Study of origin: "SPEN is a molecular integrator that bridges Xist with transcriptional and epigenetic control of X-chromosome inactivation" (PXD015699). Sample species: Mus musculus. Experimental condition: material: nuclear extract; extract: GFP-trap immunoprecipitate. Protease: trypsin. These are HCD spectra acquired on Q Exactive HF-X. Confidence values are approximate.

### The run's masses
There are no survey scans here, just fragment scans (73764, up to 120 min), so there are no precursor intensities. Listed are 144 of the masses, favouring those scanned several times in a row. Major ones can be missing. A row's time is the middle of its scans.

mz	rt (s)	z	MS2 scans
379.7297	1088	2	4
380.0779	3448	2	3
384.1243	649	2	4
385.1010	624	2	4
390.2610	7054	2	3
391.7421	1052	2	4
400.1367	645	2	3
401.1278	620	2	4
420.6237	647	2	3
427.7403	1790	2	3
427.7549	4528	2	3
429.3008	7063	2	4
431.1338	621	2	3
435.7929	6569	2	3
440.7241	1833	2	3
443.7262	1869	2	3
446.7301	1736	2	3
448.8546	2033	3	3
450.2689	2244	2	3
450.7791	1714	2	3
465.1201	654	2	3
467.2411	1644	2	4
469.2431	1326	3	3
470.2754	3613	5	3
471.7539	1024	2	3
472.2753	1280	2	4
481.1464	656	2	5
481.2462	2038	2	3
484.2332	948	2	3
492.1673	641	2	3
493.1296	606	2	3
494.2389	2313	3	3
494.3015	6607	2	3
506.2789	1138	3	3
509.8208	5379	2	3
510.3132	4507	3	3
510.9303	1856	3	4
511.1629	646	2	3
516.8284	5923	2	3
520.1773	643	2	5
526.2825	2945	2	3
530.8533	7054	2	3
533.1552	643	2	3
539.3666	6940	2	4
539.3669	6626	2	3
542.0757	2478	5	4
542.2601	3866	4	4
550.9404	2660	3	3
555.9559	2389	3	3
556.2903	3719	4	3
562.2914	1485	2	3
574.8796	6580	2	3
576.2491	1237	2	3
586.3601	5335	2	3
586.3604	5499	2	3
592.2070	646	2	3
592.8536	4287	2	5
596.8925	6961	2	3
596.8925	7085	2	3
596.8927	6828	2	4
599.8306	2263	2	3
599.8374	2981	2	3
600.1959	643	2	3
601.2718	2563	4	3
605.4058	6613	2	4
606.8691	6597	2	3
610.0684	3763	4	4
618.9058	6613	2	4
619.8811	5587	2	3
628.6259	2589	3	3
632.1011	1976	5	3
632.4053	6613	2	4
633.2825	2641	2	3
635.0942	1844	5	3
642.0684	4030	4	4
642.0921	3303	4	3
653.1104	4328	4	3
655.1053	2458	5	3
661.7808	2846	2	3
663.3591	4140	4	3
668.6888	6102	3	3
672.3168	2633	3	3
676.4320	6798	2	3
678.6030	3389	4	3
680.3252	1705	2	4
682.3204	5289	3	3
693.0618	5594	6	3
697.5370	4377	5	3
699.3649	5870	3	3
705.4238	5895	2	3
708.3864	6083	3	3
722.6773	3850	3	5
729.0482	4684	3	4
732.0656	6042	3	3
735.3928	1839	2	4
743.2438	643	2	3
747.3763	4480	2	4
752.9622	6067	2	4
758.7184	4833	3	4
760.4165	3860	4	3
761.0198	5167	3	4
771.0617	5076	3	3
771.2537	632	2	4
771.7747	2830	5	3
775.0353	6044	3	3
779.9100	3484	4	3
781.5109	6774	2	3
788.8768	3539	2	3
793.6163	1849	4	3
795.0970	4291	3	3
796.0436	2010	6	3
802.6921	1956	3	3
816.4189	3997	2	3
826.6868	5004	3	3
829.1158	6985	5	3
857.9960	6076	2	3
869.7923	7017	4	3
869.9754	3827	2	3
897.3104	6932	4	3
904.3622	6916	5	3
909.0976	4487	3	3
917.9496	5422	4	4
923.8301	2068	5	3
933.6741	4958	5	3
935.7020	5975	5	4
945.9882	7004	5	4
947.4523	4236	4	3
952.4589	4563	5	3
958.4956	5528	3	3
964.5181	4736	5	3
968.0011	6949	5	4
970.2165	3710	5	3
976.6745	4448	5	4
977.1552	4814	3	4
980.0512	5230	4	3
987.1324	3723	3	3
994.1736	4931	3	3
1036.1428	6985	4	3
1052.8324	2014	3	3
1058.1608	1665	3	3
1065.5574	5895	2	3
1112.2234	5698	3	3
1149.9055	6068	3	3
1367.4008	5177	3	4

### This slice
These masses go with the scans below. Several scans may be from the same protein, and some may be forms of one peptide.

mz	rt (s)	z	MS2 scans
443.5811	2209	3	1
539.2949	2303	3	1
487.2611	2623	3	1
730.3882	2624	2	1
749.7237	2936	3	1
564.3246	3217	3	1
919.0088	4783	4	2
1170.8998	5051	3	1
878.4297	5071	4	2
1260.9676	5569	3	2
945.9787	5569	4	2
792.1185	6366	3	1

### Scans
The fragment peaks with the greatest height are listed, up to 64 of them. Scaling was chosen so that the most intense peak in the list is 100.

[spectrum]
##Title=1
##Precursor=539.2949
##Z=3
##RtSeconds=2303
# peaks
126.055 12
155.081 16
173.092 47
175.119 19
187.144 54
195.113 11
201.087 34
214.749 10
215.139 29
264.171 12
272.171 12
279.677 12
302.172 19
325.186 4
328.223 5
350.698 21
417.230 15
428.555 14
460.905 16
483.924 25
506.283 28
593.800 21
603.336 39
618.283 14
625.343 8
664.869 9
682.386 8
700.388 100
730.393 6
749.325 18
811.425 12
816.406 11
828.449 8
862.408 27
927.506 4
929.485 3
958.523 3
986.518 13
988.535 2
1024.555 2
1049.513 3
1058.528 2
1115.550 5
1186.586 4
Assignment: MRLEASQLEGVARR
Probability: 90%
Source protein: Msx2-interacting protein (Spen, Q62504)
Peak annotations: 175.119 -> y1+; 279.677 -> y5++; 664.869 -> y12++; 816.406 -> b7+; 929.485 -> b8+; 1058.528 -> b9+; 1115.550 -> b10+
Probable co-eluting peptide: AEEQGAPRPLHPPPPPPVQPPPHPR, charge 5, m/z 539.89; its peaks: 201.087 -> b2+; 272.171 -> y2+; 506.283 -> y4+; 603.336 -> y5+; 700.388 -> y6+; 828.449 -> y7+

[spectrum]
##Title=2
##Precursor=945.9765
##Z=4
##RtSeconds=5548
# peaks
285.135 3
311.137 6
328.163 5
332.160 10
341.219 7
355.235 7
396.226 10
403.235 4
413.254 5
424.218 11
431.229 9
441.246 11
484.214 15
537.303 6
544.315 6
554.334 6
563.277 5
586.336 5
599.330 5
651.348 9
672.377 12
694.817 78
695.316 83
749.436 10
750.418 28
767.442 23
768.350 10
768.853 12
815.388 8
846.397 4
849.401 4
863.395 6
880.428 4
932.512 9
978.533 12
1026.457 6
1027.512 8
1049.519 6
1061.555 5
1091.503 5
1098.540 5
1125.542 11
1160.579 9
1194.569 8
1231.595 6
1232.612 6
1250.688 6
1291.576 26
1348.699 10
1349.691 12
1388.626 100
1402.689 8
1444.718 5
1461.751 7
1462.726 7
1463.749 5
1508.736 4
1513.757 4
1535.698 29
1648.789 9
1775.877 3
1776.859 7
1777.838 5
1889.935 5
Assignment: QAAGIINVPNPGSNQPAYVLQIFPPCEFSESHLSR
Probability: 90%
Source protein: Msx2-interacting protein (Spen, Q62504)
Peak annotations: 311.137 -> b4-NH3+; 328.163 -> b4+; 332.160 -> internal-PAY; 341.219 -> internal-IIN; 355.235 -> internal-LQI; 413.254 -> a5+; 424.218 -> b5-NH3+; 431.229 -> internal-PAYV; 441.246 -> b5+; 484.214 -> internal-PGSNQ; 537.303 -> b6-NH3+; 544.315 -> internal-PAYVL; 554.334 -> b6+; 599.330 -> y5+; 651.348 -> b7-NH3+; 672.377 -> internal-PAYVLQ; 694.817 -> y12++; 695.316 -> y12++ iso1; 749.436 -> b8-H2O+; 750.418 -> b8-NH3+; 767.442 -> b8+; 768.350 -> y13++; 768.853 -> y13++ iso1; 978.533 -> b10+; 1091.503 -> y9+; 1160.579 -> y20++; 1291.576 -> y11+; 1388.626 -> y12+; 1444.718 -> b15-NH3+; 1461.751 -> b15+; 1535.698 -> y13+; 1648.789 -> y14+; 1775.877 -> b18-NH3+; 1776.859 -> y15+; 1889.935 -> y16+

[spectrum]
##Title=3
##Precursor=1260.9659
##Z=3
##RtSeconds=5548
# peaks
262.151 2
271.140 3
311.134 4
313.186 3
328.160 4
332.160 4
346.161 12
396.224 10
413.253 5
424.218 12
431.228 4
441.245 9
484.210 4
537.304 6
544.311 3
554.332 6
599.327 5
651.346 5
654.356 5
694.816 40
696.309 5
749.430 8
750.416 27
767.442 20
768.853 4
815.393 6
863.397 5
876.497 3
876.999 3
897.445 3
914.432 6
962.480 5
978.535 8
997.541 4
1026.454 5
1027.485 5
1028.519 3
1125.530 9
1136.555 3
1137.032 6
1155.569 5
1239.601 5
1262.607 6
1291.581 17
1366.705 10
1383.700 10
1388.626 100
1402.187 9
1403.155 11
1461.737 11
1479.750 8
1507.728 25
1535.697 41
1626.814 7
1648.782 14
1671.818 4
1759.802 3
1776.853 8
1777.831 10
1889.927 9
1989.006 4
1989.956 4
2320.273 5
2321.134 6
The same neutral mass as scan 2, in a different charge state and at about the same time. The peaks in common include that scan's y5+, y11+, y12+, y12++, y13+, y14+, y15+ and y16+.
Assignment: QAAGIINVPNPGSNQPAYVLQIFPPCEFSESHLSR
Probability: 99%
Source protein: Msx2-interacting protein (Spen, Q62504)
Peak annotations: 262.151 -> y2+; 271.140 -> b3+; 311.134 -> b4-NH3+; 313.186 -> internal-AAGI; 328.160 -> b4+; 332.160 -> internal-PAY; 413.253 -> a5+; 424.218 -> b5-NH3+; 431.228 -> internal-PAYV; 441.245 -> b5+; 537.304 -> b6-NH3+; 544.311 -> internal-PAYVL; 554.332 -> b6+; 599.327 -> y5+; 651.346 -> b7-NH3+; 694.816 -> y12++; 749.430 -> b8-H2O+; 750.416 -> b8-NH3+; 767.442 -> b8+; 815.393 -> y7+; 962.480 -> y8+; 978.535 -> b10+; 1291.581 -> y11+; 1388.626 -> y12+; 1402.187 -> y25++; 1461.737 -> b15+; 1507.728 -> y27++; 1535.697 -> y13+; 1648.782 -> y14+; 1759.802 -> y15-NH3+; 1776.853 -> y15+; 1889.927 -> y16+; 1989.006 -> y17+

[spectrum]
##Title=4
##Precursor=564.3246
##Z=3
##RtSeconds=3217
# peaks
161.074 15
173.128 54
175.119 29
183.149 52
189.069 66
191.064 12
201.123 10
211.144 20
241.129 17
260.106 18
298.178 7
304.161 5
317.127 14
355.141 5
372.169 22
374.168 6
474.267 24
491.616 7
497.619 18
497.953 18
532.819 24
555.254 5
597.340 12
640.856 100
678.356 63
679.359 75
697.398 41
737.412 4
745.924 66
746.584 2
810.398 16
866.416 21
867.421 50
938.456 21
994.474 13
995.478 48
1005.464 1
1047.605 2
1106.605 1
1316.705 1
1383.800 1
Assignment: SLPLSEGGPPLRIAQR
Probability: 90%
Source protein: Msx2-interacting protein (Spen, Q62504)
Peak annotations: 173.128 -> a2+; 175.119 -> y1+; 201.123 -> b2+; 298.178 -> b3+; 497.619 -> y14+++; 497.953 -> y14+++ iso1; 532.819 -> y10++; 597.340 -> y11++; 640.856 -> y12++; 697.398 -> y13++; 737.412 -> y14-NH3++; 745.924 -> y14++; 1047.605 -> y10-NH3+
Probable co-eluting peptide: MGAGMGFGLER, charge 2, m/z 563.26; its peaks: 189.069 -> b2+; 260.106 -> b3+; 304.161 -> y2+; 317.127 -> b4+; 474.267 -> y4+; 678.356 -> y6+; 866.416 -> y8+; 994.474 -> y10+

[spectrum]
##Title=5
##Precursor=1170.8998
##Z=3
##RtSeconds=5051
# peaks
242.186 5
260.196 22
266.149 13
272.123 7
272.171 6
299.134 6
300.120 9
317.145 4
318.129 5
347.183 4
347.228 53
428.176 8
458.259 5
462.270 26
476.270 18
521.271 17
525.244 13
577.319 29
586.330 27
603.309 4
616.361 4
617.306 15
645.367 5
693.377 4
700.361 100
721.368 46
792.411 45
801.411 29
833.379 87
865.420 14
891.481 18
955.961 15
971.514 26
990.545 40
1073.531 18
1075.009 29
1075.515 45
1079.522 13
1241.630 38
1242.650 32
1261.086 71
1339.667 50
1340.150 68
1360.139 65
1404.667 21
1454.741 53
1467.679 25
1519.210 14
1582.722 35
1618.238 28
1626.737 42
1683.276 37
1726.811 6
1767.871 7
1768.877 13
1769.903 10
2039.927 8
Assignment: RM[Oxidation]TVE[Dehydrated]TDYCLLLALPCGRDQEDVVSQTESLK
Probability: 10%
Other possibilities: RM[Oxidation]TVETD[Dehydrated]YCLLLALPCGRDQEDVVSQTESLK, probability 10%; RM[Oxidation]TVETDYCLLLALPCGRD[Dehydrated]QEDVVSQTESLK, probability 10%; RM[Oxidation]T[Dehydrated]VETDYCLLLALPCGRDQEDVVSQTESLK, probability 5%; none of these, probability 65%
The peaks do not settle the modification site.
Source protein: Msx2-interacting protein (Spen, Q62504), if the peptide is right
Peak annotations (top candidate): 242.186 -> y2-H2O+; 260.196 -> y2+; 299.134 -> internal-SQT-H2O; 300.120 -> internal-TES-H2O; 317.145 -> internal-SQT; 318.129 -> internal-TES; 347.228 -> y3+; 458.259 -> y4-H2O+; 476.270 -> y4+; 577.319 -> y5+; 792.411 -> y7+; 891.481 -> y8+; 990.545 -> y9+; 1075.009 -> b19++; 1075.515 -> b19++ iso1; 1261.086 -> b22++; 1360.139 -> b24++; 1467.679 -> b26++; 1582.722 -> b28++

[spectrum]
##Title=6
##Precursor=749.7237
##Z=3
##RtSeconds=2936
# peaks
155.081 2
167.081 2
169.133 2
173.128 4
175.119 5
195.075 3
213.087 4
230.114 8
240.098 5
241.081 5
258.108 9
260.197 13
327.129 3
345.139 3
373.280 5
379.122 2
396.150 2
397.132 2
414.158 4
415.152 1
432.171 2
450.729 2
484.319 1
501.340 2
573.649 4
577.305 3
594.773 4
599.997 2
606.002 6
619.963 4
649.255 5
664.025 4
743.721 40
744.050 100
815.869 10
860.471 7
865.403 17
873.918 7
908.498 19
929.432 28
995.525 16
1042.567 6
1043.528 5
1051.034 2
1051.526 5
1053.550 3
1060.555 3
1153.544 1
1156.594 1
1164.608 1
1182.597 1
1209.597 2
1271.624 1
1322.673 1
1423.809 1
Assignment: QESSPHGTPQRPVDMVQLLK
Probability: 90%
Source protein: Msx2-interacting protein (Spen, Q62504)
Peak annotations: 230.114 -> a2+; 240.098 -> b2-H2O+; 241.081 -> b2-NH3+; 258.108 -> b2+; 260.197 -> y2+; 327.129 -> b3-H2O+; 345.139 -> b3+; 373.280 -> y3+; 414.158 -> b4-H2O+; 432.171 -> b4+; 484.319 -> y4-NH3+; 501.340 -> y4+; 594.773 -> b11-NH3++; 649.255 -> b6-NH3+; 664.025 -> y18+++; 743.721 -> precursor-H2O+++; 744.050 -> precursor-NH3+++; 815.869 -> b15-NH3++; 865.403 -> b16-NH3++; 873.918 -> b16++; 908.498 -> y16++; 929.432 -> b17-NH3++; 995.525 -> y18++; 1051.034 -> b19++; 1051.526 -> y19-NH3++; 1423.809 -> y12+

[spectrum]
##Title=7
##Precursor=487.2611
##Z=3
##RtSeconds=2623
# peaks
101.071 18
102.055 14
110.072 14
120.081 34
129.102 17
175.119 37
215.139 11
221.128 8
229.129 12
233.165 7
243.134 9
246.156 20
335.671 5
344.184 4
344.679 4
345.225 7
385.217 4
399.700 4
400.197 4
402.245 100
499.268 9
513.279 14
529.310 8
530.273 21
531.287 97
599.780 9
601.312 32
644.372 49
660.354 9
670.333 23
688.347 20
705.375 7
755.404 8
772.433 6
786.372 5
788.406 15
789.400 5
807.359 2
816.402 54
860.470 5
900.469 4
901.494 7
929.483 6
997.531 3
Against scan 1, this peptide measures about 156.10 Da lighter. The peaks in common include scan 1's b7+, b8+ and y1+.
Assignment: MRLEASQLEGVAR
Probability: 99%
Source protein: Msx2-interacting protein (Spen, Q62504)
Peak annotations: 101.071 -> Imm-Q; 102.055 -> Imm-E; 175.119 -> y1+; 215.139 -> internal-LE-CO; 229.129 -> y2-NH3+; 243.134 -> internal-LE; 246.156 -> y2+; 335.671 -> b6-H2O++; 344.679 -> b6++; 345.225 -> y3+; 385.217 -> y4-NH3+; 399.700 -> b7-H2O++; 400.197 -> b7-NH3++; 402.245 -> y4+; 513.279 -> y5-H2O+; 530.273 -> b4+; 531.287 -> y5+; 601.312 -> b5+; 644.372 -> y6+; 660.354 -> a6+; 670.333 -> b6-H2O+; 688.347 -> b6+; 755.404 -> y7-NH3+; 772.433 -> y7+; 788.406 -> a7+; 816.402 -> b7+; 901.494 -> a8+; 929.483 -> b8+

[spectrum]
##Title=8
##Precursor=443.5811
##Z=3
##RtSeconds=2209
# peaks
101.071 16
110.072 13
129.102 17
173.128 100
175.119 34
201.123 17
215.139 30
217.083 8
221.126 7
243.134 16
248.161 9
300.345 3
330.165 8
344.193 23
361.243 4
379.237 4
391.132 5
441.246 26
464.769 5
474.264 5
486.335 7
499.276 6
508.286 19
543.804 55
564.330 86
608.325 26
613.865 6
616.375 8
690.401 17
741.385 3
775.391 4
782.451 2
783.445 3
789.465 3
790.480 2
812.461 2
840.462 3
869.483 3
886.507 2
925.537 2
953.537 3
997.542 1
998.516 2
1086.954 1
Assignment: LEASQLEGVARR
Probability: 99%
Source protein: Msx2-interacting protein (Spen, Q62504)
Peak annotations: 101.071 -> Imm-Q; 175.119 -> y1+; 215.139 -> a2+; 243.134 -> b2+; 464.769 -> y8++; 499.276 -> y9-H2O++; 508.286 -> y9++; 543.804 -> y10++; 608.325 -> y11++; 783.445 -> y7-NH3+; 998.516 -> b10+

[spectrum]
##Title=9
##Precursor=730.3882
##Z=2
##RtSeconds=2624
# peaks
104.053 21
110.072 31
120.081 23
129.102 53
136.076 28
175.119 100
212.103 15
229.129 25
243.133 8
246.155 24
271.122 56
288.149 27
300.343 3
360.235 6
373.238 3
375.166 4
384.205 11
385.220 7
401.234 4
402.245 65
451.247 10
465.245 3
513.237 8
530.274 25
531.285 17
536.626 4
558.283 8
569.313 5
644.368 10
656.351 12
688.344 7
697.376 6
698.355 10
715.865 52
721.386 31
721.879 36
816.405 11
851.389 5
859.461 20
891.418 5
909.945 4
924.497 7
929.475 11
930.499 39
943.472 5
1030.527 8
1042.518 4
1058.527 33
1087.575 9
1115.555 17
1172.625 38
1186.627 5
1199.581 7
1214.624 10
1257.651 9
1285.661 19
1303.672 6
The same neutral mass as scan 7, in a different charge state and at about the same time. Recurring here: scan 7's b6+, b7+, b8+, y1+, y2+, y4+, y5+ and y6+.
Assignment: MRLEASQLEGVAR
Probability: 99%
Source protein: Msx2-interacting protein (Spen, Q62504)
Peak annotations: 104.053 -> Imm-M; 175.119 -> y1+; 229.129 -> y2-NH3+; 243.133 -> internal-LE; 246.155 -> y2+; 271.122 -> b2-NH3+; 288.149 -> b2+; 373.238 -> a3+; 384.205 -> b3-NH3+; 385.220 -> y4-NH3+; 401.234 -> b3+; 402.245 -> y4+; 465.245 -> b8++; 530.274 -> b4+; 531.285 -> y5+; 558.283 -> b10++; 644.368 -> y6+; 656.351 -> y12-NH3++; 688.344 -> b6+; 721.386 -> precursor-H2O++; 721.879 -> precursor-NH3++; 816.405 -> b7+; 859.461 -> y8+; 929.475 -> b8+; 930.499 -> y9+; 1030.527 -> a9+; 1042.518 -> y10-NH3+; 1058.527 -> b9+; 1115.555 -> b10+; 1172.625 -> y11+; 1186.627 -> a11+; 1214.624 -> b11+; 1285.661 -> b12+

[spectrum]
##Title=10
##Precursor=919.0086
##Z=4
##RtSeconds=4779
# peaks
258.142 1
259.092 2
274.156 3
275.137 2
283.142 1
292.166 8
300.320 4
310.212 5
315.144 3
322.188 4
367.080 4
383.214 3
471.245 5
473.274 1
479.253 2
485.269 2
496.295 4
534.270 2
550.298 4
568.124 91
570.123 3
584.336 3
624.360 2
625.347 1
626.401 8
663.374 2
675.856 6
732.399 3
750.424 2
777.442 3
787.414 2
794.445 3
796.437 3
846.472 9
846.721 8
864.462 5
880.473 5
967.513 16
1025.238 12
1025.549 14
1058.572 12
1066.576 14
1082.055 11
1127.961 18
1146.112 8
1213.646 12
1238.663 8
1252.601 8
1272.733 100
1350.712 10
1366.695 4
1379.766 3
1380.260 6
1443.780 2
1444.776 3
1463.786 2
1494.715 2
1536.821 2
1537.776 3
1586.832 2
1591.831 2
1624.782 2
Assignment: KYPIVWQGLLALKNDTAAVQLHFVSGNNVLAHR
Probability: 90%
Source protein: Msx2-interacting protein (Spen, Q62504)
Peak annotations: 274.156 -> b2-H2O+; 275.137 -> b2-NH3+; 292.166 -> b2+; 310.212 -> internal-PIV; 322.188 -> internal-LAH; 383.214 -> y3+; 473.274 -> internal-YPIV; 485.269 -> b4-NH3+; 496.295 -> y4+; 584.336 -> b5-NH3+; 675.856 -> y12++; 732.399 -> y13++; 787.414 -> y14-H2O++; 796.437 -> y14++; 880.473 -> y8+; 967.513 -> y9+; 1066.576 -> y10+; 1082.055 -> y20++; 1127.961 -> y31+++; 1146.112 -> y21++; 1213.646 -> y11+; 1350.712 -> y12+; 1379.766 -> y26++; 1380.260 -> y26++ iso1; 1443.780 -> y27++; 1463.786 -> y13+; 1536.821 -> y28++; 1591.831 -> y14+

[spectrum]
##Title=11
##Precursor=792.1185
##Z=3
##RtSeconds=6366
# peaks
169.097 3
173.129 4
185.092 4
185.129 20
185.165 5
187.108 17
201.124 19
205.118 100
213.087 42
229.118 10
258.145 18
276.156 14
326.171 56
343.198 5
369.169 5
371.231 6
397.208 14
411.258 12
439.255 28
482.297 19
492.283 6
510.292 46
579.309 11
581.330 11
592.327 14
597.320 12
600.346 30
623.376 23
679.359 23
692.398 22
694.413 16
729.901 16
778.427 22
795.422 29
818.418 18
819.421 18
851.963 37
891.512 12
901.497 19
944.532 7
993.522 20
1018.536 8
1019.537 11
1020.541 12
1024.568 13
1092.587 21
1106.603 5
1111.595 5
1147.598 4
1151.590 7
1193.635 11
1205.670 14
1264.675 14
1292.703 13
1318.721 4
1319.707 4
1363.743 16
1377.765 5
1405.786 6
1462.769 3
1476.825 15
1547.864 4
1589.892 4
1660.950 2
Assignment: LAPDLLASISNISPHLMIVIASV
Probability: 90%
Source protein: Msx2-interacting protein (Spen, Q62504)
Peak annotations: 185.129 -> b2+; 187.108 -> y2-H2O+; 205.118 -> y2+; 258.145 -> y3-H2O+; 276.156 -> y3+; 326.171 -> internal-PDL; 371.231 -> y4-H2O+; 397.208 -> b4+; 439.255 -> internal-PDLL; 482.297 -> a5+; 492.283 -> b5-H2O+; 510.292 -> b5+; 592.327 -> internal-PHLMI; 597.320 -> internal-PDLLAS; 623.376 -> b6+; 694.413 -> b7+

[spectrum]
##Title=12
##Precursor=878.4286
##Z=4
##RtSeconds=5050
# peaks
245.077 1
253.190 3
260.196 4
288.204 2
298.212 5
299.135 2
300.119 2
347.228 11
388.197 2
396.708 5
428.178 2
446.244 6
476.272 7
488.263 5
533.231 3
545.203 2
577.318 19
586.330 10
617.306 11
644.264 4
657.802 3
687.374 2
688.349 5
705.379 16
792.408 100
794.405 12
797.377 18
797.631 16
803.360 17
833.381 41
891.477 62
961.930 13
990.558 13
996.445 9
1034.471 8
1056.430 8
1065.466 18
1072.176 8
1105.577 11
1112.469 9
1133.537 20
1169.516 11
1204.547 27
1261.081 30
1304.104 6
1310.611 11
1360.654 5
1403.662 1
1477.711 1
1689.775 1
Assignment: RM[Oxidation]TVE[Dehydrated]TDYCLLLALPCGRDQEDVVSQTESLK
Probability: 10%
Other possibilities: RM[Oxidation]TVETD[Dehydrated]YCLLLALPCGRDQEDVVSQTESLK, probability 10%; RM[Oxidation]T[Dehydrated]VETDYCLLLALPCGRDQEDVVSQTESLK, probability 5%; RM[Oxidation]TVET[Dehydrated]DYCLLLALPCGRDQEDVVSQTESLK, probability 5%; none of these, probability 70%
The peaks do not settle the modification site.
Source protein: Msx2-interacting protein (Spen, Q62504), if the peptide is right
Peak annotations (top candidate): 245.077 -> internal-ED; 260.196 -> y2+; 298.212 -> internal-LLA; 347.228 -> y3+; 388.197 -> y7-NH3++; 396.708 -> y7++; 446.244 -> y8++; 476.272 -> y4+; 577.318 -> y5+; 688.349 -> y6-NH3+; 705.379 -> y6+; 792.408 -> y7+; 891.477 -> y8+; 1105.577 -> y10+; 1261.081 -> b22++; 1310.611 -> b23++; 1403.662 -> b25++; 1477.711 -> y13+

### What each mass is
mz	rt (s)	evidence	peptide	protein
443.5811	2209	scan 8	LEASQLEGVARR	Spen
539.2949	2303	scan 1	MRLEASQLEGVARR	Spen
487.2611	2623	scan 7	MRLEASQLEGVAR	Spen
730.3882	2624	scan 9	MRLEASQLEGVAR	Spen
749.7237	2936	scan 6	QESSPHGTPQRPVDMVQLLK	Spen
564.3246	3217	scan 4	SLPLSEGGPPLRIAQR	Spen
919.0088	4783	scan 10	KYPIVWQGLLALKNDTAAVQLHFVSGNNVLAHR	Spen
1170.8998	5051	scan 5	RM[Oxidation]TVE[Dehydrated]TDYCLLLALPCGRDQEDVVSQTESLK (only a guess)	Spen, if the peptide is right
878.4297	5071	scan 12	RM[Oxidation]TVE[Dehydrated]TDYCLLLALPCGRDQEDVVSQTESLK (only a guess)	Spen, if the peptide is right
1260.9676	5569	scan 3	QAAGIINVPNPGSNQPAYVLQIFPPCEFSESHLSR	Spen
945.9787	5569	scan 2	QAAGIINVPNPGSNQPAYVLQIFPPCEFSESHLSR	Spen
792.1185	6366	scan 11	LAPDLLASISNISPHLMIVIASV	Spen

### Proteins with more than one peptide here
- Scans 1, 2, 3, 4, 6, 7, 8, 9, 10 and 11: 8 peptides of Msx2-interacting protein (Spen, Q62504). These scans cover residues 3464-3546 and 3587-3644 of its 3644 residues. Scans 5 and 12 may belong here too.